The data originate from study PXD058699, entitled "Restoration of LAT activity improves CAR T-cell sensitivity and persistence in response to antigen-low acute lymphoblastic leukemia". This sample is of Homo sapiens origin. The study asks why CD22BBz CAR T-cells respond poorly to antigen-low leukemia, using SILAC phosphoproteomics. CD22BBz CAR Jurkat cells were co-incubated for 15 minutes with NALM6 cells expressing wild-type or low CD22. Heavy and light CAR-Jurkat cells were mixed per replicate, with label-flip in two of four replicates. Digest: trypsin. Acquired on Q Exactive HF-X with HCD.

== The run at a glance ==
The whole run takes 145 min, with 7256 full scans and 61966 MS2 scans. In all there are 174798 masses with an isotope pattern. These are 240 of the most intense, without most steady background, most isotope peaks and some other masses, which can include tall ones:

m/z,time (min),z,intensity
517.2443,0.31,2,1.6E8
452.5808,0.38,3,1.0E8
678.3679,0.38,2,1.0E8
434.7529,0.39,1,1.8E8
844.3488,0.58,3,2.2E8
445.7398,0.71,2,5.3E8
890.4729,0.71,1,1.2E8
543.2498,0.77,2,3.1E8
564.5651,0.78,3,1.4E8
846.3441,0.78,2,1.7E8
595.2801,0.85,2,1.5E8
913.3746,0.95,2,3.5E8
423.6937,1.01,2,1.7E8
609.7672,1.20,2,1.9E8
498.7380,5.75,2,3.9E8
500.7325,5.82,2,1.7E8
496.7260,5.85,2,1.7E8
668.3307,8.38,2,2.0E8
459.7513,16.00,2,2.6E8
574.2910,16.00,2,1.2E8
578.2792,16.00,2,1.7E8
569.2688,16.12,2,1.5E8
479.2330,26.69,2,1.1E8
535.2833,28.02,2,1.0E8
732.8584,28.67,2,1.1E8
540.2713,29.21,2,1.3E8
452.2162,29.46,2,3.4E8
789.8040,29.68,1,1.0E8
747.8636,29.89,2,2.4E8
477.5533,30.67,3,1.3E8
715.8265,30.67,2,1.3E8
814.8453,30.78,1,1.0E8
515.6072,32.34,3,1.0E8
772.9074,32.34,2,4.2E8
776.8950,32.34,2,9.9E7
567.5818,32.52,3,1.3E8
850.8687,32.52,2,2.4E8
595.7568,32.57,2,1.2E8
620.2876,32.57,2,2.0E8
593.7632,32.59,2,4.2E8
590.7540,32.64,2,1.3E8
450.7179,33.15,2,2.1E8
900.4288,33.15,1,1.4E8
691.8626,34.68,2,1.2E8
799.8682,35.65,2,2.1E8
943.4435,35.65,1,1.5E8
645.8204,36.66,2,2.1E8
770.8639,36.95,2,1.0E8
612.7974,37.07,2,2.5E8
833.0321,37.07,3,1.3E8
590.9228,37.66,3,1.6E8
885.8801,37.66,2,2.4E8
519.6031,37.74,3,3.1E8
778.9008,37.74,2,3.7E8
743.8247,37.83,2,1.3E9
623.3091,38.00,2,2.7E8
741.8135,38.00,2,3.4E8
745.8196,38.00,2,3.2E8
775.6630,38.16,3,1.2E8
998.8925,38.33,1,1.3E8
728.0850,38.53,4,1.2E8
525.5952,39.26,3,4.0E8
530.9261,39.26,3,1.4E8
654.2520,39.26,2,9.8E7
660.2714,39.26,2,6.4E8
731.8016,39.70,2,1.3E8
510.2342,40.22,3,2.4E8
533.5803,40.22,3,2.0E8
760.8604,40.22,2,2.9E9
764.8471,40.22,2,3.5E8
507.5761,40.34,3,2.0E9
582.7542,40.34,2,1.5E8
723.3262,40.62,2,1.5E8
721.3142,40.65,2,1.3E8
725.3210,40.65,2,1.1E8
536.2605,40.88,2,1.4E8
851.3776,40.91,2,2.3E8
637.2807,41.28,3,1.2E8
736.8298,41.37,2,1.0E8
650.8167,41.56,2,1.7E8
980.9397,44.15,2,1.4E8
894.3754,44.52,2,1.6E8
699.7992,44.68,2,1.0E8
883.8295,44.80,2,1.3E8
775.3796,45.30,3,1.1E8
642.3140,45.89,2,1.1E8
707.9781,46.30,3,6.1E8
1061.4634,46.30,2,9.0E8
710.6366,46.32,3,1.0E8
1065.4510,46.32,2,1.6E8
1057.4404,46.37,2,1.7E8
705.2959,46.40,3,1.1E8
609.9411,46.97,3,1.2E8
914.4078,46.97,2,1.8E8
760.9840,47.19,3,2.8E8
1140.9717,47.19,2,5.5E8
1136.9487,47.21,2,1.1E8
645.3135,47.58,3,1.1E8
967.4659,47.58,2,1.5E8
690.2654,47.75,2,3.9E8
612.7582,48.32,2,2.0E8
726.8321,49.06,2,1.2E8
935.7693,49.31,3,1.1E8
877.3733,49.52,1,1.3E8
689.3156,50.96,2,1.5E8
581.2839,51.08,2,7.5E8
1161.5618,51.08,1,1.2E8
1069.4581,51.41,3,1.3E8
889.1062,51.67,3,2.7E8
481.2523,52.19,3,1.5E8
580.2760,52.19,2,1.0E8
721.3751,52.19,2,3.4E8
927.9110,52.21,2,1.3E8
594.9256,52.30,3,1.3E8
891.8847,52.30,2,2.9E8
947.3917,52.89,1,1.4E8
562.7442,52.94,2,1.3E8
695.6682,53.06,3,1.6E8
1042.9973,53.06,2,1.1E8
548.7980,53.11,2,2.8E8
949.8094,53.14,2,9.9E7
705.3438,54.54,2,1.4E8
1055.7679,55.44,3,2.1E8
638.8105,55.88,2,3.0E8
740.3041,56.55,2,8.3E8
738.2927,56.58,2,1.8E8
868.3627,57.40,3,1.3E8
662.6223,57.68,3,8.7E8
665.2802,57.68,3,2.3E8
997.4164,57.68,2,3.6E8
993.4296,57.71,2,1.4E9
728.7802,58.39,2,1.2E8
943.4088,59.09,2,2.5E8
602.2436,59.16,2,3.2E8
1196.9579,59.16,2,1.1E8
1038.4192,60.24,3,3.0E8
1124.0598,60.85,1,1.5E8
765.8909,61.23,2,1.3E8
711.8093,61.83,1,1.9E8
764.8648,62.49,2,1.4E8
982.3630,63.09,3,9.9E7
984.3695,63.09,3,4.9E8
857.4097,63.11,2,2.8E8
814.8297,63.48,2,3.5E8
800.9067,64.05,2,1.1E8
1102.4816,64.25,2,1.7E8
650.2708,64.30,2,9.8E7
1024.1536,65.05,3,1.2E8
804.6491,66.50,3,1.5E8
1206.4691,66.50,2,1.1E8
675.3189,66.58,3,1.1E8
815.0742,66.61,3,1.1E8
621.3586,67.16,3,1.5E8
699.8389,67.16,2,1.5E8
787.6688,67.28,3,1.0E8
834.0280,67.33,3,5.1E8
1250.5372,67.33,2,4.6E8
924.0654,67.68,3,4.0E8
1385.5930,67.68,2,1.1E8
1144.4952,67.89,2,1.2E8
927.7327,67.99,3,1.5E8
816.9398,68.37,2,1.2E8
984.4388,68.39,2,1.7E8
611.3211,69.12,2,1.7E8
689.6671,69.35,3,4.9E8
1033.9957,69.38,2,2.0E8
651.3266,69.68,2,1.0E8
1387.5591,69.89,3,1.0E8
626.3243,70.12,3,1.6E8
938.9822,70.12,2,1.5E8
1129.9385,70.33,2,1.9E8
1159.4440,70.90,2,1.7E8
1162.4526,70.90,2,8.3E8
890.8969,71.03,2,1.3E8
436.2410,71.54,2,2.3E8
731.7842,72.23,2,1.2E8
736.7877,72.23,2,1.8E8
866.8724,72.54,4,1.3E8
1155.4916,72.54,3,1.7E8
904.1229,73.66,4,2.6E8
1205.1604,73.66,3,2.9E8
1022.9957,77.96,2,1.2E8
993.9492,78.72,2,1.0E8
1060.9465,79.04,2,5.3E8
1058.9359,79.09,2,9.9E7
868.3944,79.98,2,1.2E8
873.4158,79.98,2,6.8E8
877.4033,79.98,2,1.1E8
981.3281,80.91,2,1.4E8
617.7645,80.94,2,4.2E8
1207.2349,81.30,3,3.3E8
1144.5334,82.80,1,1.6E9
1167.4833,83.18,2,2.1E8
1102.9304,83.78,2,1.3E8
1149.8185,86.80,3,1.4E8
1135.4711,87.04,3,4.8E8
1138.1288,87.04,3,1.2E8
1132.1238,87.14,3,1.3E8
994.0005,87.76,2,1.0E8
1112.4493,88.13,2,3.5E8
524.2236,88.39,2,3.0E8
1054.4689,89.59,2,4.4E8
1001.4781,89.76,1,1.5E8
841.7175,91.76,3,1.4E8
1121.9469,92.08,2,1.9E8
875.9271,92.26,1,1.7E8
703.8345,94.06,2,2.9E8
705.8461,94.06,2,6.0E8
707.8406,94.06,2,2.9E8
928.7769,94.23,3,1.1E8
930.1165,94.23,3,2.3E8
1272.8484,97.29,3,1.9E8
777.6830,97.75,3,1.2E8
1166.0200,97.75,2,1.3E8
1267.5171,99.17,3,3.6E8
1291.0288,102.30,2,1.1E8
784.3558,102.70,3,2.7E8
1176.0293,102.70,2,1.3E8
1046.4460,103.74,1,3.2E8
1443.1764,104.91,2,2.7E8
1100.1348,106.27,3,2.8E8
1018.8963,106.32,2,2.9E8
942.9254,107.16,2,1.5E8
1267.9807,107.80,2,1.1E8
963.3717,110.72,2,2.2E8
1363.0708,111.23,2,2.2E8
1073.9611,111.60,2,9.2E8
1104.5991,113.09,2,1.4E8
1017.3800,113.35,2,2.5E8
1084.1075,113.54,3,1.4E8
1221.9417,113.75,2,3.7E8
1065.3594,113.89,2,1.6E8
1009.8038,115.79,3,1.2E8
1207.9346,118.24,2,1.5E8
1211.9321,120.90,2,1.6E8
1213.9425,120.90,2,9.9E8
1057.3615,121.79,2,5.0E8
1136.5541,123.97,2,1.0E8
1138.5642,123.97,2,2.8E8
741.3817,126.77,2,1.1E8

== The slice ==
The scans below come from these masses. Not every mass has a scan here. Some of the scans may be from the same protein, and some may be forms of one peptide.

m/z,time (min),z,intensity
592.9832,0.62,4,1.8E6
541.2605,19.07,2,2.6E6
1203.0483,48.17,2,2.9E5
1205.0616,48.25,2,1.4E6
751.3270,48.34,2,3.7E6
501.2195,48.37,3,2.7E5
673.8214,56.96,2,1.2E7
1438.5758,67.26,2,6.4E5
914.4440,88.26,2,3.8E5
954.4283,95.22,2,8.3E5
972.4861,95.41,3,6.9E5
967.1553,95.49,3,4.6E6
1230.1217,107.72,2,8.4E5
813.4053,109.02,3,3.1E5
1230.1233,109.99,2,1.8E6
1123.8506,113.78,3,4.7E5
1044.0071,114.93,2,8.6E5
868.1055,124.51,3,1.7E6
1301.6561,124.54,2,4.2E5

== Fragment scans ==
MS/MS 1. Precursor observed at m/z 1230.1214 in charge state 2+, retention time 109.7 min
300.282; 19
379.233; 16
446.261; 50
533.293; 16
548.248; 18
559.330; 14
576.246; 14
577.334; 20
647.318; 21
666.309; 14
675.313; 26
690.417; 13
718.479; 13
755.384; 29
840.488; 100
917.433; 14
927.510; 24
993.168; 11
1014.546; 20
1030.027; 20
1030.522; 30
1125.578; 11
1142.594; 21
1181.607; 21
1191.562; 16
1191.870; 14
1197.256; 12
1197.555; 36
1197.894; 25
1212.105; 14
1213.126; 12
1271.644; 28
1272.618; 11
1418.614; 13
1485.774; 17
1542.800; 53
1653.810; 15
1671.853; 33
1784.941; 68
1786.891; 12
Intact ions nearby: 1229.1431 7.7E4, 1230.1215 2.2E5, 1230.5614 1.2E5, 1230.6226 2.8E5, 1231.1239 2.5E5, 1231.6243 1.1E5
Match: TPS(+79.97)PLVLEGTIEQSSPPLSPTTK
Conf.: toss-up
Also possible: T(+79.97)PSPLVLEGTIEQSSPPLSPTTK - long shot
The doubt is over which residue is modified.
Protein: Lymphocyte-specific protein 1 (LSP1, P33241)
Peak identities for the leading candidate:
300.282; 19 <?>
379.233; 16 <?>
446.261; 50 <y4>
533.293; 16 <y5>
548.248; 18 <a5>
559.330; 14 <?>
576.246; 14 <b5>
577.334; 20 <b6-H3PO4>
647.318; 21 <a6>
666.309; 14 <?>
675.313; 26 <b6>
690.417; 13 <b7-H3PO4>
718.479; 13 <?>
755.384; 29 <?>
840.488; 100 <y8>
917.433; 14 <b8>
927.510; 24 <y9>
993.168; 11 <?>
1014.546; 20 <y10>
1030.027; 20 <?>
1030.522; 30 <?>
1125.578; 11 <y11-NH3>
1142.594; 21 <y11>
1181.607; 21 <?>
1191.562; 16 <?>
1191.870; 14 <?>
1197.256; 12 <?>
1197.555; 36 <?>
1197.894; 25 <?>
1212.105; 14 <?>
1213.126; 12 <?>
1271.644; 28 <y12>
1272.618; 11 <?>
1418.614; 13 <?>
1485.774; 17 <y14>
1542.800; 53 <y15>
1653.810; 15 <y16-H2O>
1671.853; 33 <y16>
1784.941; 68 <y17>
1786.891; 12 <?>

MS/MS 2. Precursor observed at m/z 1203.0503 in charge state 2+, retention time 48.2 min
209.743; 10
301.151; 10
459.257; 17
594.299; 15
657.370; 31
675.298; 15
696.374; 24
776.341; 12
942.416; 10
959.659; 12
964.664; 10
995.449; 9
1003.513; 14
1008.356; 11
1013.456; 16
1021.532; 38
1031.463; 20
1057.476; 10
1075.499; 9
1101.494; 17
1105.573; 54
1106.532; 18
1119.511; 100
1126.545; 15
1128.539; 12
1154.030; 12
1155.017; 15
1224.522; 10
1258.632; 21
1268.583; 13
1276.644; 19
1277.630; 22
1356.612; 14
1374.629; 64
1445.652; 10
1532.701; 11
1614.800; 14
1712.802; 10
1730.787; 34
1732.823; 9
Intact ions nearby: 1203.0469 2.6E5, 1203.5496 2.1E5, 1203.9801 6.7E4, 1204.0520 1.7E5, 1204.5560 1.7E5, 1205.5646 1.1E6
Match: AQTSTDAPTSAPSAPPSTPT(+79.97)PSAGK
Conf.: toss-up
Also possible: AQTSTDAPTSAPSAPPST(+79.97)PTPSAGK - long shot; AQTSTDAPTSAPSAPPS(+79.97)TPTPSAGK - long shot
The doubt is over which residue is modified.
Protein: SURP and G-patch domain-containing protein 1 (SUGP1, Q8IWZ8)
Peak identities for the leading candidate:
209.743; 10 <?>
301.151; 10 <b3>
459.257; 17 <y5>
594.299; 15 <?>
657.370; 31 <?>
675.298; 15 <b7>
696.374; 24 <?>
776.341; 12 <?>
942.416; 10 <b10-H2O>
959.659; 12 <?>
964.664; 10 <?>
995.449; 9 <?>
1003.513; 14 <?>
1008.356; 11 <?>
1013.456; 16 <b11-H2O>
1021.532; 38 <y11-H3PO4>
1031.463; 20 <b11>
1057.476; 10 <?>
1075.499; 9 <?>
1101.494; 17 <y11-H2O>
1105.573; 54 <?>
1106.532; 18 <?>
1119.511; 100 <y11>
1126.545; 15 <?>
1128.539; 12 <?>
1154.030; 12 <?>
1155.017; 15 <?>
1224.522; 10 <?>
1258.632; 21 <?>
1268.583; 13 <b14-H2O>
1276.644; 19 <y14-H3PO4>
1277.630; 22 <?>
1356.612; 14 <y14-H2O>
1374.629; 64 <y14>
1445.652; 10 <y15>
1532.701; 11 <y16>
1614.800; 14 <?>
1712.802; 10 <y18-H2O>
1730.787; 34 <y18>
1732.823; 9 <?>

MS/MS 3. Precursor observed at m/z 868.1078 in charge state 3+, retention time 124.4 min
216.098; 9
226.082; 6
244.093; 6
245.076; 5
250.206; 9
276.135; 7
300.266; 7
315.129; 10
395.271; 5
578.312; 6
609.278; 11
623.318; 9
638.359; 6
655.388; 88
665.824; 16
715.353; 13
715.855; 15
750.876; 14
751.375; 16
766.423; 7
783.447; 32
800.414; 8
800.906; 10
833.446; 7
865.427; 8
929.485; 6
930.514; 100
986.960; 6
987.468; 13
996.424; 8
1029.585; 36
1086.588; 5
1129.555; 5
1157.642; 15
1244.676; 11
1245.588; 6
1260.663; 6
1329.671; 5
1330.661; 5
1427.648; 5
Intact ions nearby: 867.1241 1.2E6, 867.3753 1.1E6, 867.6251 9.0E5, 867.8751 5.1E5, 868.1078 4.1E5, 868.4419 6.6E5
Match: SSSAPLIHGLS(+79.97)DLSQVFQPYTLR(+6.02)
Conf.: long shot
Also possible: S(+79.97)SSAPLIHGLSDLSQVFQPYTLR(+6.02) - long shot; SSS(+79.97)APLIHGLSDLSQVFQPYTLR(+6.02) - long shot; SS(+79.97)SAPLIHGLSDLSQVFQPYTLR(+6.02) - long shot
The doubt is over which residue is modified.
Protein: PABIR family member 2 (PABIR2, Q7Z309)
Peak identities for the leading candidate:
216.098; 9 <int SQ>
226.082; 6 <?>
244.093; 6 <b3-H2O>
245.076; 5 <?>
250.206; 9 <?>
276.135; 7 <int FQ>
300.266; 7 <?>
315.129; 10 <b4-H2O>
395.271; 5 <y3>
578.312; 6 <?>
609.278; 11 <?>
623.318; 9 <?>
638.359; 6 <?>
655.388; 88 <y5>
665.824; 16 <?>
715.353; 13 <?>
715.855; 15 <?>
750.876; 14 <?>
751.375; 16 <?>
766.423; 7 <y6-NH3>
783.447; 32 <y6>
800.414; 8 <?>
800.906; 10 <?>
833.446; 7 <?>
865.427; 8 <?>
929.485; 6 <?>
930.514; 100 <y7>
986.960; 6 <?>
987.468; 13 <?>
996.424; 8 <?>
1029.585; 36 <y8>
1086.588; 5 <?>
1129.555; 5 <?>
1157.642; 15 <y9>
1244.676; 11 <y10>
1245.588; 6 <?>
1260.663; 6 <b13-H3PO4>
1329.671; 5 <?>
1330.661; 5 <?>
1427.648; 5 <b14-H2O>

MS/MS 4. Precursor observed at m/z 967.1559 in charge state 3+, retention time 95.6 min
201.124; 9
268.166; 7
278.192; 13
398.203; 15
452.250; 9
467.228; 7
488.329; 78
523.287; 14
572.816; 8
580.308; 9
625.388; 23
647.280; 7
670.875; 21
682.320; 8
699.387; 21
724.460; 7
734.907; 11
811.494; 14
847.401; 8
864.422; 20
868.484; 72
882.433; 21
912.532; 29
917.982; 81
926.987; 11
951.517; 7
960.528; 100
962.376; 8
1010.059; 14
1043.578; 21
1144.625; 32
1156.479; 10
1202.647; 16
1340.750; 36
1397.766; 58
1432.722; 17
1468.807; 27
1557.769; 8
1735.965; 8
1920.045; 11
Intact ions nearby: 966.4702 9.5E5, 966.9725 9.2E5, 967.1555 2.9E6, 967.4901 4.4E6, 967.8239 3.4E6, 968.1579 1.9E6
Match: TVQS(+79.97)PNSSVPSPGLAGPVTMTSVHPPIR(+6.02)
Conf.: very likely
Protein: Transcription intermediary factor 1-alpha (TRIM24, O15164)
Peak identities:
201.124; 9 <b2>
268.166; 7 <int PGL>
278.192; 13 <?>
398.203; 15 <b4-H3PO4>
452.250; 9 <int PSPGL>
467.228; 7 <?>
488.329; 78 <y4>
523.287; 14 <int PSPGLA>
572.816; 8 <y10^2>
580.308; 9 <?>
625.388; 23 <y5>
647.280; 7 <?>
670.875; 21 <y12^2>
682.320; 8 <?>
699.387; 21 <y13^2>
724.460; 7 <y6>
734.907; 11 <y14^2>
811.494; 14 <y7>
847.401; 8 <?>
864.422; 20 <?>
868.484; 72 <y17^2>
882.433; 21 <b9-H3PO4>
912.532; 29 <y8>
917.982; 81 <?>
926.987; 11 <?>
951.517; 7 <y19-H2O^2>
960.528; 100 <y19^2>
962.376; 8 <?>
1010.059; 14 <y20^2>
1043.578; 21 <y9>
1144.625; 32 <y10>
1156.479; 10 <?>
1202.647; 16 <y24^2>
1340.750; 36 <y12>
1397.766; 58 <y13>
1432.722; 17 <?>
1468.807; 27 <y14>
1557.769; 8 <?>
1735.965; 8 <y17>
1920.045; 11 <y19>

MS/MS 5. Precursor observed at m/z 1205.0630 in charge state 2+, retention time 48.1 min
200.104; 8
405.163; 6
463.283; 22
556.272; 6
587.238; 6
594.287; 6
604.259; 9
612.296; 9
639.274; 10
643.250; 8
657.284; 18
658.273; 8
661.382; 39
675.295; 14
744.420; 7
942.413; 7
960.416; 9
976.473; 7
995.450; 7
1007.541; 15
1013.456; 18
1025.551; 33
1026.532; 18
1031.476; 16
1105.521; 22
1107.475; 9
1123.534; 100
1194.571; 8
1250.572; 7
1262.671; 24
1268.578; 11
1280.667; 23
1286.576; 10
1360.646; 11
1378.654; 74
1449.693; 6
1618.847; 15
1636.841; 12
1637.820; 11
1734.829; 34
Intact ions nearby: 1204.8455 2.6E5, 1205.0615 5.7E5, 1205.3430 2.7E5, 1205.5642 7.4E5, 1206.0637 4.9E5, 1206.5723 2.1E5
Match: AQTSTDAPTSAPSAPPST(+79.97)PTPSAGK(+4.03)
Conf.: likely
Also possible: AQTSTDAPTSAPSAPPS(+79.97)TPTPSAGK(+4.03) - long shot
The doubt is over which residue is modified.
Protein: SURP and G-patch domain-containing protein 1 (SUGP1, Q8IWZ8)
Peak identities for the leading candidate:
200.104; 8 <b2>
405.163; 6 <int TSTD>
463.283; 22 <y5>
556.272; 6 <?>
587.238; 6 <b6-NH3>
594.287; 6 <?>
604.259; 9 <b6>
612.296; 9 <?>
639.274; 10 <?>
643.250; 8 <?>
657.284; 18 <b7-H2O>
658.273; 8 <b7-NH3>
661.382; 39 <y7>
675.295; 14 <b7>
744.420; 7 <y8-H3PO4>
942.413; 7 <b10-H2O>
960.416; 9 <b10>
976.473; 7 <?>
995.450; 7 <?>
1007.541; 15 <?>
1013.456; 18 <b11-H2O>
1025.551; 33 <y11-H3PO4>
1026.532; 18 <?>
1031.476; 16 <b11>
1105.521; 22 <y23^2>
1107.475; 9 <?>
1123.534; 100 <y11>
1194.571; 8 <y12>
1250.572; 7 <?>
1262.671; 24 <?>
1268.578; 11 <b14-H2O>
1280.667; 23 <y14-H3PO4>
1286.576; 10 <b14>
1360.646; 11 <y14-H2O>
1378.654; 74 <y14>
1449.693; 6 <y15>
1618.847; 15 <?>
1636.841; 12 <y18-H3PO4>
1637.820; 11 <?>
1734.829; 34 <y18>

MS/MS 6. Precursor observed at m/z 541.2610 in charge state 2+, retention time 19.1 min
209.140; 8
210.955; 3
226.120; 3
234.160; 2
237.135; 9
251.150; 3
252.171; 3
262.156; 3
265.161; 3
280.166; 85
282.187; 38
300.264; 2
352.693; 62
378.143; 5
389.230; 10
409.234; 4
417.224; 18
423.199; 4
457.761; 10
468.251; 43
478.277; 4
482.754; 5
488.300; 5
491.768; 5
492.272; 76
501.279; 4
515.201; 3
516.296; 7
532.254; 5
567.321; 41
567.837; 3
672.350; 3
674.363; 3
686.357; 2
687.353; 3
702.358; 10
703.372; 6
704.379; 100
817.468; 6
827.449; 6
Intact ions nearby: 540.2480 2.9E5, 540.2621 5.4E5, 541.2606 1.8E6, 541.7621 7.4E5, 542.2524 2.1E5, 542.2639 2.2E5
Match: S(+79.97)PLHVGETR(+6.02)
Conf.: near certain
Protein: Transcription intermediary factor 1-alpha (TRIM24, O15164)
Peak identities:
209.140; 8 <int HV-CO>
210.955; 3 <?>
226.120; 3 <?>
234.160; 2 <?>
237.135; 9 <int HV>
251.150; 3 <int LH>
252.171; 3 <?>
262.156; 3 <?>
265.161; 3 <y2-NH3>
280.166; 85 <b3-H3PO4>
282.187; 38 <y2>
300.264; 2 <?>
352.693; 62 <y6^2>
378.143; 5 <b3>
389.230; 10 <?>
409.234; 4 <y7^2>
417.224; 18 <b4-H3PO4>
423.199; 4 <int HVGE>
457.761; 10 <y8^2>
468.251; 43 <y4>
478.277; 4 <?>
482.754; 5 <?>
488.300; 5 <?>
491.768; 5 <?>
492.272; 76 <p-H3PO4^2>
501.279; 4 <?>
515.201; 3 <b4>
516.296; 7 <b5-H3PO4>
532.254; 5 <p-H2O^2>
567.321; 41 <y5>
567.837; 3 <?>
672.350; 3 <?>
674.363; 3 <?>
686.357; 2 <?>
687.353; 3 <y6-NH3>
702.358; 10 <b7-H3PO4>
703.372; 6 <?>
704.379; 100 <y6>
817.468; 6 <y7>
827.449; 6 <?>

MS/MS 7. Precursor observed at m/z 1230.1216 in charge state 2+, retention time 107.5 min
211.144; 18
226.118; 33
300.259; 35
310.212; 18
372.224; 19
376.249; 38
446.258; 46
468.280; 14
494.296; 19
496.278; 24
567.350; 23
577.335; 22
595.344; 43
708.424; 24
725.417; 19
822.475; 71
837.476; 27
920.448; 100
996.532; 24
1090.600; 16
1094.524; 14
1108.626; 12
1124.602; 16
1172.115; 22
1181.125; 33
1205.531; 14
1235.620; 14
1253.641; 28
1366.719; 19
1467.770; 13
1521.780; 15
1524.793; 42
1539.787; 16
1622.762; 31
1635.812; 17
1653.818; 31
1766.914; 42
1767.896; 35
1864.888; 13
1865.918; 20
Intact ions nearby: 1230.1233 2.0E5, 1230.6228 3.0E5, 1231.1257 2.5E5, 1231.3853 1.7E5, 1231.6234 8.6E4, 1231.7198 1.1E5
Match: TPSPLVLEGTIEQSSPPLS(+79.97)PTTK
Conf.: near certain
Protein: Lymphocyte-specific protein 1 (LSP1, P33241)
Peak identities:
211.144; 18 <int PL>
226.118; 33 <?>
300.259; 35 <?>
310.212; 18 <int PLV>
372.224; 19 <?>
376.249; 38 <?>
446.258; 46 <y4>
468.280; 14 <a5>
494.296; 19 <int PSPLV>
496.278; 24 <b5>
567.350; 23 <a6>
577.335; 22 <b6-H2O>
595.344; 43 <b6>
708.424; 24 <b7>
725.417; 19 <y7-H3PO4>
822.475; 71 <y8-H3PO4>
837.476; 27 <b8>
920.448; 100 <y8>
996.532; 24 <y10-H3PO4>
1090.600; 16 <b11-H2O>
1094.524; 14 <y10>
1108.626; 12 <b11>
1124.602; 16 <y11-H3PO4>
1172.115; 22 <?>
1181.125; 33 <p-H3PO4^2>
1205.531; 14 <y11-NH3>
1235.620; 14 <?>
1253.641; 28 <y12-H3PO4>
1366.719; 19 <y13-H3PO4>
1467.770; 13 <y14-H3PO4>
1521.780; 15 <b15-H2O>
1524.793; 42 <y15-H3PO4>
1539.787; 16 <b15>
1622.762; 31 <y15>
1635.812; 17 <?>
1653.818; 31 <y16-H3PO4>
1766.914; 42 <y17-H3PO4>
1767.896; 35 <?>
1864.888; 13 <y17>
1865.918; 20 <?>

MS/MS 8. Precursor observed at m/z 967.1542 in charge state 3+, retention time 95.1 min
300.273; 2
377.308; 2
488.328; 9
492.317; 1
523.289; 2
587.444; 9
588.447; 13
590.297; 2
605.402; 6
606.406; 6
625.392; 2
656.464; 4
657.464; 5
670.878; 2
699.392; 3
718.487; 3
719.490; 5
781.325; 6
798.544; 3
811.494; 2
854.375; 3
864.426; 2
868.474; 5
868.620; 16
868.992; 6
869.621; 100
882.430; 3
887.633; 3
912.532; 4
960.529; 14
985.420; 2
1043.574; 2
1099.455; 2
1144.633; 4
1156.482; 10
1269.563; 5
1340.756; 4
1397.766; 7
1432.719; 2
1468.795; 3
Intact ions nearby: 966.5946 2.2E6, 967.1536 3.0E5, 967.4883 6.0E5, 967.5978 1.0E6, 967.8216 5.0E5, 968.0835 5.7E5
Same precursor as scan 4 and at about the same time. Recurring here: scan 4's y10, y12, y12^2, y13, y13^2, y14, y17^2 and y19^2.
Match: TVQS(+79.97)PNSSVPSPGLAGPVTMTSVHPPIR(+6.02)
Conf.: toss-up
Also possible: TVQSPNSS(+79.97)VPSPGLAGPVTMTSVHPPIR(+6.02) - long shot; TVQSPNS(+79.97)SVPSPGLAGPVTMTSVHPPIR(+6.02) - long shot; T(+79.97)VQSPNSSVPSPGLAGPVTMTSVHPPIR(+6.02) - long shot
The doubt is over which residue is modified.
Protein: Transcription intermediary factor 1-alpha (TRIM24, O15164)
Peak identities for the leading candidate:
300.273; 2 <?>
377.308; 2 <?>
488.328; 9 <y4>
492.317; 1 <?>
523.289; 2 <int PSPGLA>
587.444; 9 <?>
588.447; 13 <?>
590.297; 2 <?>
605.402; 6 <?>
606.406; 6 <?>
625.392; 2 <y5>
656.464; 4 <?>
657.464; 5 <?>
670.878; 2 <y12^2>
699.392; 3 <y13^2>
718.487; 3 <?>
719.490; 5 <?>
781.325; 6 <?>
798.544; 3 <?>
811.494; 2 <y7>
854.375; 3 <?>
864.426; 2 <?>
868.474; 5 <y17^2>
868.620; 16 <?>
868.992; 6 <?>
869.621; 100 <?>
882.430; 3 <b9-H3PO4>
887.633; 3 <?>
912.532; 4 <y8>
960.529; 14 <y19^2>
985.420; 2 <?>
1043.574; 2 <y9>
1099.455; 2 <?>
1144.633; 4 <y10>
1156.482; 10 <?>
1269.563; 5 <?>
1340.756; 4 <y12>
1397.766; 7 <y13>
1432.719; 2 <?>
1468.795; 3 <y14>

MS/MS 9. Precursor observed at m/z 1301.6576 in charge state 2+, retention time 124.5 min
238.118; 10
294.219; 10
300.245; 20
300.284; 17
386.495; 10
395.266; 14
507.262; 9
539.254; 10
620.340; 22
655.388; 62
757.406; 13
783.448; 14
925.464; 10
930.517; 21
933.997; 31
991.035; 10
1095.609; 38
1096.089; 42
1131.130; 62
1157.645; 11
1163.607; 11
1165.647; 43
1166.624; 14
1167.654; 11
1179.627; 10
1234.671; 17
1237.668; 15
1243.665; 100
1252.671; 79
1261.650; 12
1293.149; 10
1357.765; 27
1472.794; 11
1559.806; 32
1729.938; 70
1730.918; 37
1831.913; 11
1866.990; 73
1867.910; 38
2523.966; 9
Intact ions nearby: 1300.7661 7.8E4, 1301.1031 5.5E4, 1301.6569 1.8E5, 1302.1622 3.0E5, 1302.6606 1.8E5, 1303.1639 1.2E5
Match: S(+79.97)SSAPLIHGLSDLSQVFQPYTLR(+6.02)
Conf.: likely
Also possible: SSS(+79.97)APLIHGLSDLSQVFQPYTLR(+6.02) - long shot
The doubt is over which residue is modified.
Protein: PABIR family member 2 (PABIR2, Q7Z309)
Peak identities for the leading candidate:
238.118; 10 <?>
294.219; 10 <y2>
300.245; 20 <?>
300.284; 17 <?>
386.495; 10 <?>
395.266; 14 <y3>
507.262; 9 <?>
539.254; 10 <?>
620.340; 22 <?>
655.388; 62 <y5>
757.406; 13 <?>
783.448; 14 <y6>
925.464; 10 <?>
930.517; 21 <y7>
933.997; 31 <y16^2>
991.035; 10 <?>
1095.609; 38 <y19^2>
1096.089; 42 <?>
1131.130; 62 <y20^2>
1157.645; 11 <y9>
1163.607; 11 <?>
1165.647; 43 <y21-H2O^2>
1166.624; 14 <?>
1167.654; 11 <?>
1179.627; 10 <?>
1234.671; 17 <?>
1237.668; 15 <?>
1243.665; 100 <?>
1252.671; 79 <p-H3PO4^2>
1261.650; 12 <?>
1293.149; 10 <p-NH3^2>
1357.765; 27 <y11>
1472.794; 11 <y12>
1559.806; 32 <y13>
1729.938; 70 <y15>
1730.918; 37 <?>
1831.913; 11 <?>
1866.990; 73 <y16>
1867.910; 38 <?>
2523.966; 9 <?>

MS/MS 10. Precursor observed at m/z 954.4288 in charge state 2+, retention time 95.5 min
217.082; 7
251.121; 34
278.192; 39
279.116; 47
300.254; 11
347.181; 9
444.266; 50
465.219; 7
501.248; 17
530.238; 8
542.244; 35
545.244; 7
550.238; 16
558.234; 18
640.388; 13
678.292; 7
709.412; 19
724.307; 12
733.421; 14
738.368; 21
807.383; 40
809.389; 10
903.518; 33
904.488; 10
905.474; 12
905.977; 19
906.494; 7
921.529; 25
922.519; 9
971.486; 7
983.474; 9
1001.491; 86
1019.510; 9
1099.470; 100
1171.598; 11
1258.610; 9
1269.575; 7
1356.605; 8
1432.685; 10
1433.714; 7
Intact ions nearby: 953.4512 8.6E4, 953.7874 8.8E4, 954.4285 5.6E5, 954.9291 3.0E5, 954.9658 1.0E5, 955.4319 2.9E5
Match: MFVSSSGLPPS(+79.97)PVPS(+79.97)PR(+6.02)
Conf.: near certain
Protein: PABIR family member 2 (PABIR2, Q7Z309)
Peak identities:
217.082; 7 <?>
251.121; 34 <a2>
278.192; 39 <y2>
279.116; 47 <b2>
300.254; 11 <?>
347.181; 9 <?>
444.266; 50 <y4-H3PO4>
465.219; 7 <b4>
501.248; 17 <y9-H3PO4^2>
530.238; 8 <?>
542.244; 35 <y4>
545.244; 7 <?>
550.238; 16 <y9^2>
558.234; 18 <int PPS(+79.97)PV>
640.388; 13 <y6-H3PO4>
678.292; 7 <b7-H2O>
709.412; 19 <?>
724.307; 12 <?>
733.421; 14 <?>
738.368; 21 <y6>
807.383; 40 <y7-H3PO4>
809.389; 10 <b8>
903.518; 33 <?>
904.488; 10 <?>
905.474; 12 <?>
905.977; 19 <?>
906.494; 7 <?>
921.529; 25 <?>
922.519; 9 <?>
971.486; 7 <?>
983.474; 9 <?>
1001.491; 86 <y9-H3PO4>
1019.510; 9 <?>
1099.470; 100 <y9>
1171.598; 11 <y11-H3PO4>
1258.610; 9 <?>
1269.575; 7 <y11>
1356.605; 8 <y12>
1432.685; 10 <y14-H3PO4>
1433.714; 7 <?>

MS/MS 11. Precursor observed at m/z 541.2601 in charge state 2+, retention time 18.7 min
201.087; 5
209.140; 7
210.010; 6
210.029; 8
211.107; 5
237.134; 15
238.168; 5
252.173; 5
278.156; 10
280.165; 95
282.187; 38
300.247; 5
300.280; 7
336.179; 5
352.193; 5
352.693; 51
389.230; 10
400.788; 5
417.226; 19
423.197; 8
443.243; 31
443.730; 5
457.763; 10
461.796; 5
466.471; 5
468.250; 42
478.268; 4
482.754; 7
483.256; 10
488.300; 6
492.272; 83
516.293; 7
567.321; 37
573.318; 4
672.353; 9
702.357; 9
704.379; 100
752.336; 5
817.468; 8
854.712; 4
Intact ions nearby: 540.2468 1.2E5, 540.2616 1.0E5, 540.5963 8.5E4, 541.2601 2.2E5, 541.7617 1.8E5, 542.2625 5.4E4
The same precursor as scan 6 and at about the same time. Recurring here: scan 6's y2, y4, y5, y6, y6^2, y7 and y8^2.
Match: S(+79.97)PLHVGETR(+6.02)
Conf.: near certain
Protein: Transcription intermediary factor 1-alpha (TRIM24, O15164)
Peak identities:
201.087; 5 <?>
209.140; 7 <int HV-CO>
210.010; 6 <?>
210.029; 8 <?>
211.107; 5 <?>
237.134; 15 <int HV>
238.168; 5 <?>
252.173; 5 <?>
278.156; 10 <?>
280.165; 95 <b3-H3PO4>
282.187; 38 <y2>
300.247; 5 <?>
300.280; 7 <?>
336.179; 5 <?>
352.193; 5 <?>
352.693; 51 <y6^2>
389.230; 10 <?>
400.788; 5 <?>
417.226; 19 <b4-H3PO4>
423.197; 8 <int HVGE>
443.243; 31 <?>
443.730; 5 <?>
457.763; 10 <y8^2>
461.796; 5 <?>
466.471; 5 <?>
468.250; 42 <y4>
478.268; 4 <?>
482.754; 7 <?>
483.256; 10 <?>
488.300; 6 <?>
492.272; 83 <p-H3PO4^2>
516.293; 7 <b5-H3PO4>
567.321; 37 <y5>
573.318; 4 <b6-H3PO4>
672.353; 9 <?>
702.357; 9 <b7-H3PO4>
704.379; 100 <y6>
752.336; 5 <?>
817.468; 8 <y7>
854.712; 4 <?>

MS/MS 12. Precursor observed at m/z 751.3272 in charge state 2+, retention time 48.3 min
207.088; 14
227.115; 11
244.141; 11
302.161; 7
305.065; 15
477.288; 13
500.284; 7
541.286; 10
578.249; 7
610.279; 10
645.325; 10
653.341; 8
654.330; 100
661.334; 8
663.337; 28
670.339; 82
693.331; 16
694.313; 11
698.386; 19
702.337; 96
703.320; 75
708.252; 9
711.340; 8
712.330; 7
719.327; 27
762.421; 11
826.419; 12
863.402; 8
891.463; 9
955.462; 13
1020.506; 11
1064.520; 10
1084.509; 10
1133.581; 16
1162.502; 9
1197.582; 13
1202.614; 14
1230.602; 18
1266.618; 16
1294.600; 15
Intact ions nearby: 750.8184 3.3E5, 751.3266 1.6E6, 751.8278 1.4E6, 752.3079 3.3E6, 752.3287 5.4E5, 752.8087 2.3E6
Match: HS(+79.97)LEEGLDM(+15.99)VNR(+6.02)
Conf.: near certain
Protein: PABIR family member 2 (PABIR2, Q7Z309)
Peak identities:
207.088; 14 <b2-H3PO4>
227.115; 11 <?>
244.141; 11 <?>
302.161; 7 <?>
305.065; 15 <b2>
477.288; 13 <y4-CH4SO>
500.284; 7 <?>
541.286; 10 <y4>
578.249; 7 <?>
610.279; 10 <?>
645.325; 10 <?>
653.341; 8 <?>
654.330; 100 <?>
661.334; 8 <?>
663.337; 28 <?>
670.339; 82 <?>
693.331; 16 <?>
694.313; 11 <?>
698.386; 19 <?>
702.337; 96 <p-H3PO4^2>
703.320; 75 <?>
708.252; 9 <?>
711.340; 8 <?>
712.330; 7 <?>
719.327; 27 <p-CH4SO^2>
762.421; 11 <y7-CH4SO>
826.419; 12 <y7>
863.402; 8 <?>
891.463; 9 <y8-CH4SO>
955.462; 13 <y8>
1020.506; 11 <y9-CH4SO>
1064.520; 10 <?>
1084.509; 10 <y9>
1133.581; 16 <?>
1162.502; 9 <?>
1197.582; 13 <y10>
1202.614; 14 <?>
1230.602; 18 <?>
1266.618; 16 <y11-H3PO4>
1294.600; 15 <?>

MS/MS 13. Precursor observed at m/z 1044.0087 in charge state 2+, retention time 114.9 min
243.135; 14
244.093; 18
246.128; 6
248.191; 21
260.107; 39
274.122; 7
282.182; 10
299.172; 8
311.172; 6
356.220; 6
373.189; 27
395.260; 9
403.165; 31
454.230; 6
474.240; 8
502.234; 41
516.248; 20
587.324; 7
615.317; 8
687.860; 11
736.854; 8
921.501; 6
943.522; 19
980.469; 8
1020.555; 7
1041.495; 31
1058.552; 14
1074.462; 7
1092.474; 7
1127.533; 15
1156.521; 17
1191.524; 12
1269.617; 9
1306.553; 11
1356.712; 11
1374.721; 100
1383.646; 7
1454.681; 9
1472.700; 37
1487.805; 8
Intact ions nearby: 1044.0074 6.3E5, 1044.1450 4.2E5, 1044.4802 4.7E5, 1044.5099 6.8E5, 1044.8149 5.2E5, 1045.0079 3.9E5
Match: VC(+57.02)LEIPQEVSQS(+79.97)ELFPK(+4.03)
Conf.: toss-up
Also possible: VC(+57.02)LEIPQEVS(+79.97)QSELFPK(+4.03) - toss-up
The doubt is over which residue is modified.
Protein: Lysine-specific demethylase 4A (KDM4A, O75164)
Peak identities for the leading candidate:
243.135; 14 <int LE>
244.093; 18 <?>
246.128; 6 <int C(+57.02)L-CO>
248.191; 21 <y2>
260.107; 39 <b2>
274.122; 7 <int C(+57.02)L>
282.182; 10 <?>
299.172; 8 <?>
311.172; 6 <?>
356.220; 6 <int LEI>
373.189; 27 <b3>
395.260; 9 <y3>
403.165; 31 <int C(+57.02)LE>
454.230; 6 <int PQEV>
474.240; 8 <a4>
502.234; 41 <b4>
516.248; 20 <int C(+57.02)LEI>
587.324; 7 <a5>
615.317; 8 <b5>
687.860; 11 <y12-H3PO4^2>
736.854; 8 <y12^2>
921.501; 6 <y8-H3PO4>
943.522; 19 <?>
980.469; 8 <?>
1020.555; 7 <?>
1041.495; 31 <?>
1058.552; 14 <?>
1074.462; 7 <?>
1092.474; 7 <?>
1127.533; 15 <?>
1156.521; 17 <?>
1191.524; 12 <?>
1269.617; 9 <?>
1306.553; 11 <?>
1356.712; 11 <?>
1374.721; 100 <y12-H3PO4>
1383.646; 7 <?>
1454.681; 9 <y12-H2O>
1472.700; 37 <y12>
1487.805; 8 <y13-H3PO4>

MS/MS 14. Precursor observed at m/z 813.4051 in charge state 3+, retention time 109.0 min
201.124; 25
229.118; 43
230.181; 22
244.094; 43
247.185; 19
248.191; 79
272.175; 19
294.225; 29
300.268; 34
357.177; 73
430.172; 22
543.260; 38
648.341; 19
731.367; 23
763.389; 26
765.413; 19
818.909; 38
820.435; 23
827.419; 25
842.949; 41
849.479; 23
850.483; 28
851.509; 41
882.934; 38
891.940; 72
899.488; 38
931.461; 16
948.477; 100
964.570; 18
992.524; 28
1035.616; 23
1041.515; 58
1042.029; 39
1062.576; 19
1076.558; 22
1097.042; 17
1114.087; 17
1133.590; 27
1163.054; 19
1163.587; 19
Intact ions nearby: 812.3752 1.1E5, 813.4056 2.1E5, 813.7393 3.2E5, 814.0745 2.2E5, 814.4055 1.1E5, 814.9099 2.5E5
Match: IDQWLEQYTQAIETAGR(+6.02)T(+79.97)PK(+4.03)
Conf.: very likely
Protein: Lymphocyte-specific protein 1 (LSP1, P33241)
Peak identities:
201.124; 25 <a2>
229.118; 43 <b2>
230.181; 22 <y2-H2O>
244.094; 43 <int DQ>
247.185; 19 <?>
248.191; 79 <y2>
272.175; 19 <?>
294.225; 29 <?>
300.268; 34 <?>
357.177; 73 <b3>
430.172; 22 <int DQW>
543.260; 38 <b4>
648.341; 19 <y5>
731.367; 23 <?>
763.389; 26 <y13^2>
765.413; 19 <?>
818.909; 38 <y14-NH3^2>
820.435; 23 <y7>
827.419; 25 <y14^2>
842.949; 41 <y15-H3PO4^2>
849.479; 23 <?>
850.483; 28 <?>
851.509; 41 <y8-H3PO4>
882.934; 38 <y15-H2O^2>
891.940; 72 <y15^2>
899.488; 38 <y16-H3PO4^2>
931.461; 16 <y8-H2O>
948.477; 100 <y16^2>
964.570; 18 <y9-H3PO4>
992.524; 28 <y17-H3PO4^2>
1035.616; 23 <y10-H3PO4>
1041.515; 58 <y17^2>
1042.029; 39 <?>
1062.576; 19 <y9>
1076.558; 22 <?>
1097.042; 17 <y18-NH3^2>
1114.087; 17 <y19-H3PO4^2>
1133.590; 27 <y10>
1163.054; 19 <y19^2>
1163.587; 19 <?>

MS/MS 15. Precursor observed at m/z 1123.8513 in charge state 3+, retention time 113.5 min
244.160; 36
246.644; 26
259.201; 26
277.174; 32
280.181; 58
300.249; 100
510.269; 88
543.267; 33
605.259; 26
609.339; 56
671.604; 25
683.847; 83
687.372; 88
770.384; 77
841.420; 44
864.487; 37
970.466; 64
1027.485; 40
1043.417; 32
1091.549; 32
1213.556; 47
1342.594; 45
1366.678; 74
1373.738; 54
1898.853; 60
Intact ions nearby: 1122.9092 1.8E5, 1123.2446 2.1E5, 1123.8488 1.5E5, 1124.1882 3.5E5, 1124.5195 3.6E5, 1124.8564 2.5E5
Match: HYELAGVAEGWEEGTEAS(+79.97)PPTLQEVVTEK(+4.03)E
Conf.: likely
Also possible: HYELAGVAEGWEEGT(+79.97)EASPPTLQEVVTEK(+4.03)E - long shot
The doubt is over which residue is modified.
Protein: Huntingtin-interacting protein 1 (HIP1, O00291)
Peak identities for the leading candidate:
244.160; 36 <?>
246.644; 26 <?>
259.201; 26 <?>
277.174; 32 <?>
280.181; 58 <y2>
300.249; 100 <?>
510.269; 88 <y4>
543.267; 33 <b4>
605.259; 26 <?>
609.339; 56 <y5>
671.604; 25 <?>
683.847; 83 <?>
687.372; 88 <y12^2>
770.384; 77 <b7>
841.420; 44 <b8>
864.487; 37 <?>
970.466; 64 <b9>
1027.485; 40 <b10>
1043.417; 32 <?>
1091.549; 32 <?>
1213.556; 47 <b11>
1342.594; 45 <b12>
1366.678; 74 <?>
1373.738; 54 <y12>
1898.853; 60 <b18-H3PO4>

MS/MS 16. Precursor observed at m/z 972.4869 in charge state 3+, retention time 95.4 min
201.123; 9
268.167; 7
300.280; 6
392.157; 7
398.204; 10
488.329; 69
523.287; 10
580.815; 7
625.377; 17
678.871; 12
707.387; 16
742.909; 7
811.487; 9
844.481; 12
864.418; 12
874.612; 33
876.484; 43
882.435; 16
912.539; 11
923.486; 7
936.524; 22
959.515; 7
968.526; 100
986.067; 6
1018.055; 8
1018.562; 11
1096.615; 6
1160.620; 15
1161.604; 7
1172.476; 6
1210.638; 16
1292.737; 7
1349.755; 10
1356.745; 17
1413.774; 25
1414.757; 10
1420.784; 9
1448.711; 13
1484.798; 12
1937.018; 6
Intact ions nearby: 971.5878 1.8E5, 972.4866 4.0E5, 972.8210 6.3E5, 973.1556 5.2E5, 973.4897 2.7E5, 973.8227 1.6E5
Relative to scan 4, the neutral mass is about 15.99 Da heavier. Shared peaks include scan 4's b2, y4, y7 and y8. Shifted by that mass, divided by the ion's charge: that scan's y10 to 1160.62, y10^2 to 580.82, y12 to 1356.75, y12^2 to 678.87, y13 to 1413.77.
Match: TVQS(+79.97)PNSSVPSPGLAGPVTM(+15.99)TSVHPPIR(+6.02)
Conf.: very likely
Protein: Transcription intermediary factor 1-alpha (TRIM24, O15164)
Peak identities:
201.123; 9 <b2>
268.167; 7 <int PGL>
300.280; 6 <?>
392.157; 7 <?>
398.204; 10 <b4-H3PO4>
488.329; 69 <y4>
523.287; 10 <int PSPGLA>
580.815; 7 <y10^2>
625.377; 17 <?>
678.871; 12 <y12^2>
707.387; 16 <y13^2>
742.909; 7 <y14^2>
811.487; 9 <y7>
844.481; 12 <y17-CH4SO^2>
864.418; 12 <?>
874.612; 33 <?>
876.484; 43 <y17^2>
882.435; 16 <b9-H3PO4>
912.539; 11 <y8>
923.486; 7 <?>
936.524; 22 <y19-CH4SO^2>
959.515; 7 <y19-H2O^2>
968.526; 100 <y19^2>
986.067; 6 <y20-CH4SO^2>
1018.055; 8 <y20^2>
1018.562; 11 <y20^2 M+1>
1096.615; 6 <y10-CH4SO>
1160.620; 15 <y10>
1161.604; 7 <?>
1172.476; 6 <?>
1210.638; 16 <y24^2>
1292.737; 7 <y12-CH4SO>
1349.755; 10 <?>
1356.745; 17 <y12>
1413.774; 25 <y13>
1414.757; 10 <?>
1420.784; 9 <?>
1448.711; 13 <?>
1484.798; 12 <y14>
1937.018; 6 <?>

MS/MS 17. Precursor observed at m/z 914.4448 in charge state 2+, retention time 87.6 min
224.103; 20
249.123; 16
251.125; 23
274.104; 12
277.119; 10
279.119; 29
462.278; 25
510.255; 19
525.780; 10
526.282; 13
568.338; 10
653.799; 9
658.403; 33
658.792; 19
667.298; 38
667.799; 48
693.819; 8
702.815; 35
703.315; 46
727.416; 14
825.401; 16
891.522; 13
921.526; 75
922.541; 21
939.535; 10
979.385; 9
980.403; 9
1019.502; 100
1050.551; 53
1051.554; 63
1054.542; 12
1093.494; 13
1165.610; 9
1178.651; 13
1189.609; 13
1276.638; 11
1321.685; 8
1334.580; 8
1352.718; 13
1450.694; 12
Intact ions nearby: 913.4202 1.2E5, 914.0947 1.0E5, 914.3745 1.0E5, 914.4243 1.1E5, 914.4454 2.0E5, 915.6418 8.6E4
Relative to scan 10, this peptide measures about 79.97 Da lighter. Shared peaks include scan 10's b2. Moved by the same mass, divided by the ion's charge: scan 10's y4 to 462.28, y6 to 658.40, y9 to 1019.50, y9^2 to 510.26, y11 to 1189.61.
Match: MFVSSSGLPPS(+79.97)PVPSPR(+6.02)
Conf.: near certain
Protein: PABIR family member 2 (PABIR2, Q7Z309)
Peak identities:
224.103; 20 <?>
249.123; 16 <?>
251.125; 23 <a2>
274.104; 12 <?>
277.119; 10 <?>
279.119; 29 <b2>
462.278; 25 <y4>
510.255; 19 <y9^2>
525.780; 10 <?>
526.282; 13 <?>
568.338; 10 <?>
653.799; 9 <?>
658.403; 33 <y6>
658.792; 19 <?>
667.298; 38 <?>
667.799; 48 <?>
693.819; 8 <?>
702.815; 35 <?>
703.315; 46 <?>
727.416; 14 <y7-H3PO4>
825.401; 16 <y7>
891.522; 13 <?>
921.526; 75 <y9-H3PO4>
922.541; 21 <?>
939.535; 10 <?>
979.385; 9 <?>
980.403; 9 <?>
1019.502; 100 <y9>
1050.551; 53 <?>
1051.554; 63 <?>
1054.542; 12 <?>
1093.494; 13 <?>
1165.610; 9 <?>
1178.651; 13 <y12-H3PO4>
1189.609; 13 <y11>
1276.638; 11 <y12>
1321.685; 8 <?>
1334.580; 8 <?>
1352.718; 13 <y14-H3PO4>
1450.694; 12 <y14>

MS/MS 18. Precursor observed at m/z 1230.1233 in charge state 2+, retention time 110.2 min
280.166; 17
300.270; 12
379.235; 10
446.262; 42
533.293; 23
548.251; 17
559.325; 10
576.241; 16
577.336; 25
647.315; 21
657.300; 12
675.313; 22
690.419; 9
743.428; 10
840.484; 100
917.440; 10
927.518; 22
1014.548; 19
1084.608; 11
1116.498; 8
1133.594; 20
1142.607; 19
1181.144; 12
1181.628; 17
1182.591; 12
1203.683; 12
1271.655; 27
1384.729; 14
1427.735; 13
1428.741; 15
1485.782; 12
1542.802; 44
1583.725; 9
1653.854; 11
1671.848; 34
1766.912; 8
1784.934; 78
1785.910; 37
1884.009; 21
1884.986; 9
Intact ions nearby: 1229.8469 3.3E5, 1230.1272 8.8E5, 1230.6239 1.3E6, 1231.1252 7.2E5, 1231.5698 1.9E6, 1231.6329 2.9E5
Match: TPS(+79.97)PLVLEGTIEQSSPPLSPTTK
Conf.: likely
Also possible: T(+79.97)PSPLVLEGTIEQSSPPLSPTTK - long shot
The doubt is over which residue is modified.
Protein: Lymphocyte-specific protein 1 (LSP1, P33241)
Peak identities for the leading candidate:
280.166; 17 <?>
300.270; 12 <?>
379.235; 10 <?>
446.262; 42 <y4>
533.293; 23 <y5>
548.251; 17 <a5>
559.325; 10 <?>
576.241; 16 <b5>
577.336; 25 <b6-H3PO4>
647.315; 21 <a6>
657.300; 12 <b6-H2O>
675.313; 22 <b6>
690.419; 9 <b7-H3PO4>
743.428; 10 <y7>
840.484; 100 <y8>
917.440; 10 <b8>
927.518; 22 <y9>
1014.548; 19 <y10>
1084.608; 11 <?>
1116.498; 8 <?>
1133.594; 20 <?>
1142.607; 19 <y11>
1181.144; 12 <p-H3PO4^2>
1181.628; 17 <?>
1182.591; 12 <?>
1203.683; 12 <?>
1271.655; 27 <y12>
1384.729; 14 <y13>
1427.735; 13 <?>
1428.741; 15 <?>
1485.782; 12 <y14>
1542.802; 44 <y15>
1583.725; 9 <?>
1653.854; 11 <?>
1671.848; 34 <y16>
1766.912; 8 <y17-H2O>
1784.934; 78 <y17>
1785.910; 37 <?>
1884.009; 21 <y18>
1884.986; 9 <?>

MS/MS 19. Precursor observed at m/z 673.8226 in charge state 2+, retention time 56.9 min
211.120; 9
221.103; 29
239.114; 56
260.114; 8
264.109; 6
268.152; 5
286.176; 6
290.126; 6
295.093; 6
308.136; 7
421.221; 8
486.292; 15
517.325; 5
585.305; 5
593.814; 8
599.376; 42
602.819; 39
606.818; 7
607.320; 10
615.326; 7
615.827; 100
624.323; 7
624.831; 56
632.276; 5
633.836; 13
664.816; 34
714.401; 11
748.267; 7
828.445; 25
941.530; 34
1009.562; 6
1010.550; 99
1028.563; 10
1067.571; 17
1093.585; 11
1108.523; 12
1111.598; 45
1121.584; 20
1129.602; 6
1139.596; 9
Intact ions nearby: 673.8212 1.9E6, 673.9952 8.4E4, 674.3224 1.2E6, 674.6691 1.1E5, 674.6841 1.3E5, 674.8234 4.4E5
Match: unknown

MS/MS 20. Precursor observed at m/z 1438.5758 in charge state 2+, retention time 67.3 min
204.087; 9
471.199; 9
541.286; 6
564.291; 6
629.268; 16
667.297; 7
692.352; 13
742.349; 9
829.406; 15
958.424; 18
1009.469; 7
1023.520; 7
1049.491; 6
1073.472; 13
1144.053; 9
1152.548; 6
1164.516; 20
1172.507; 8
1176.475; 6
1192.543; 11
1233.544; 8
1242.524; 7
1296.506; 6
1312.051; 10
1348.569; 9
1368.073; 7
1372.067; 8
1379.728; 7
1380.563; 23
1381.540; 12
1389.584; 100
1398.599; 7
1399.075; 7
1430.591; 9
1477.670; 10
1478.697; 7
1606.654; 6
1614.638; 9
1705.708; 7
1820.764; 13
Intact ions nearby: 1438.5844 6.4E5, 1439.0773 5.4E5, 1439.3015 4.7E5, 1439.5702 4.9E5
Match: AVQQHQHGYDS(+79.97)DEEVDSELGTWEH
Conf.: near certain
Protein: SURP and G-patch domain-containing protein 1 (SUGP1, Q8IWZ8)
Peak identities:
204.087; 9 <?>
471.199; 9 <y3>
541.286; 6 <?>
564.291; 6 <b5>
629.268; 16 <y5>
667.297; 7 <?>
692.352; 13 <b6>
742.349; 9 <y6>
829.406; 15 <b7>
958.424; 18 <y8>
1009.469; 7 <?>
1023.520; 7 <?>
1049.491; 6 <b9>
1073.472; 13 <y9>
1144.053; 9 <?>
1152.548; 6 <?>
1164.516; 20 <b10>
1172.507; 8 <y10>
1176.475; 6 <y20-H3PO4^2>
1192.543; 11 <?>
1233.544; 8 <b11-H3PO4>
1242.524; 7 <?>
1296.506; 6 <b22^2>
1312.051; 10 <b23-H3PO4^2>
1348.569; 9 <b12-H3PO4>
1368.073; 7 <?>
1372.067; 8 <?>
1379.728; 7 <?>
1380.563; 23 <?>
1381.540; 12 <?>
1389.584; 100 <p-H3PO4^2>
1398.599; 7 <?>
1399.075; 7 <?>
1430.591; 9 <y12>
1477.670; 10 <?>
1478.697; 7 <?>
1606.654; 6 <b14-H3PO4>
1614.638; 9 <y14-H3PO4>
1705.708; 7 <b15-H3PO4>
1820.764; 13 <b16-H3PO4>

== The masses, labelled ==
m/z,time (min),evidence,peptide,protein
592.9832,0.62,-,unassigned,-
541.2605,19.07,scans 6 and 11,S(+79.97)PLHVGETR(+6.02),TRIM24
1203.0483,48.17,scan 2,AQTSTDAPTSAPSAPPSTPT(+79.97)PSAGK (site uncertain),SUGP1
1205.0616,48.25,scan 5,AQTSTDAPTSAPSAPPST(+79.97)PTPSAGK(+4.03) (site uncertain),SUGP1
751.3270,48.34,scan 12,HS(+79.97)LEEGLDM(+15.99)VNR(+6.02),PABIR2
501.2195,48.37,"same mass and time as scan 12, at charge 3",HS(+79.97)LEEGLDM(+15.99)VNR(+6.02),PABIR2
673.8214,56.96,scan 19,unassigned,-
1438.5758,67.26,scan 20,AVQQHQHGYDS(+79.97)DEEVDSELGTWEH,SUGP1
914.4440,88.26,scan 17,MFVSSSGLPPS(+79.97)PVPSPR(+6.02),PABIR2
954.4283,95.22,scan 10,MFVSSSGLPPS(+79.97)PVPS(+79.97)PR(+6.02),PABIR2
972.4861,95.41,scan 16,TVQS(+79.97)PNSSVPSPGLAGPVTM(+15.99)TSVHPPIR(+6.02),TRIM24
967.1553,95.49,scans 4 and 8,TVQS(+79.97)PNSSVPSPGLAGPVTMTSVHPPIR(+6.02),TRIM24
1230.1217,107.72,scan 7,TPSPLVLEGTIEQSSPPLS(+79.97)PTTK,LSP1
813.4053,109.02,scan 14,IDQWLEQYTQAIETAGR(+6.02)T(+79.97)PK(+4.03),LSP1
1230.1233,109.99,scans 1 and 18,TPS(+79.97)PLVLEGTIEQSSPPLSPTTK (site uncertain),LSP1
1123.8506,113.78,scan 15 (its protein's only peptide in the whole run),HYELAGVAEGWEEGTEAS(+79.97)PPTLQEVVTEK(+4.03)E (site uncertain),HIP1 (rests on one peptide)
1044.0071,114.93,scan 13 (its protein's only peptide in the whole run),VC(+57.02)LEIPQEVSQS(+79.97)ELFPK(+4.03) (site uncertain),KDM4A (rests on one peptide)
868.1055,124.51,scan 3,SSSAPLIHGLS(+79.97)DLSQVFQPYTLR(+6.02) (site uncertain),PABIR2
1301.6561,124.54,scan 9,S(+79.97)SSAPLIHGLSDLSQVFQPYTLR(+6.02) (site uncertain),PABIR2

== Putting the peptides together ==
- Scans 1, 7, 14 and 18: 2 peptides of Lymphocyte-specific protein 1 (LSP1, P33241). These scans cover residues 175-197 and 227-246 of its 339 residues.
- Scans 2, 5 and 20: 2 peptides of SURP and G-patch domain-containing protein 1 (SUGP1, Q8IWZ8). These scans cover residues 99-123 and 475-498 of its 645 residues.
- Scans 3, 9, 10, 12 and 17: 3 peptides of PABIR family member 2 (PABIR2, Q7Z309). These scans cover residues 23-45, 57-68 and 127-143 of its 247 residues.
- Scans 4, 6, 8, 11 and 16: 2 peptides of Transcription intermediary factor 1-alpha (TRIM24, O15164). These scans cover residues 657-684 and 811-819 of its 1050 residues.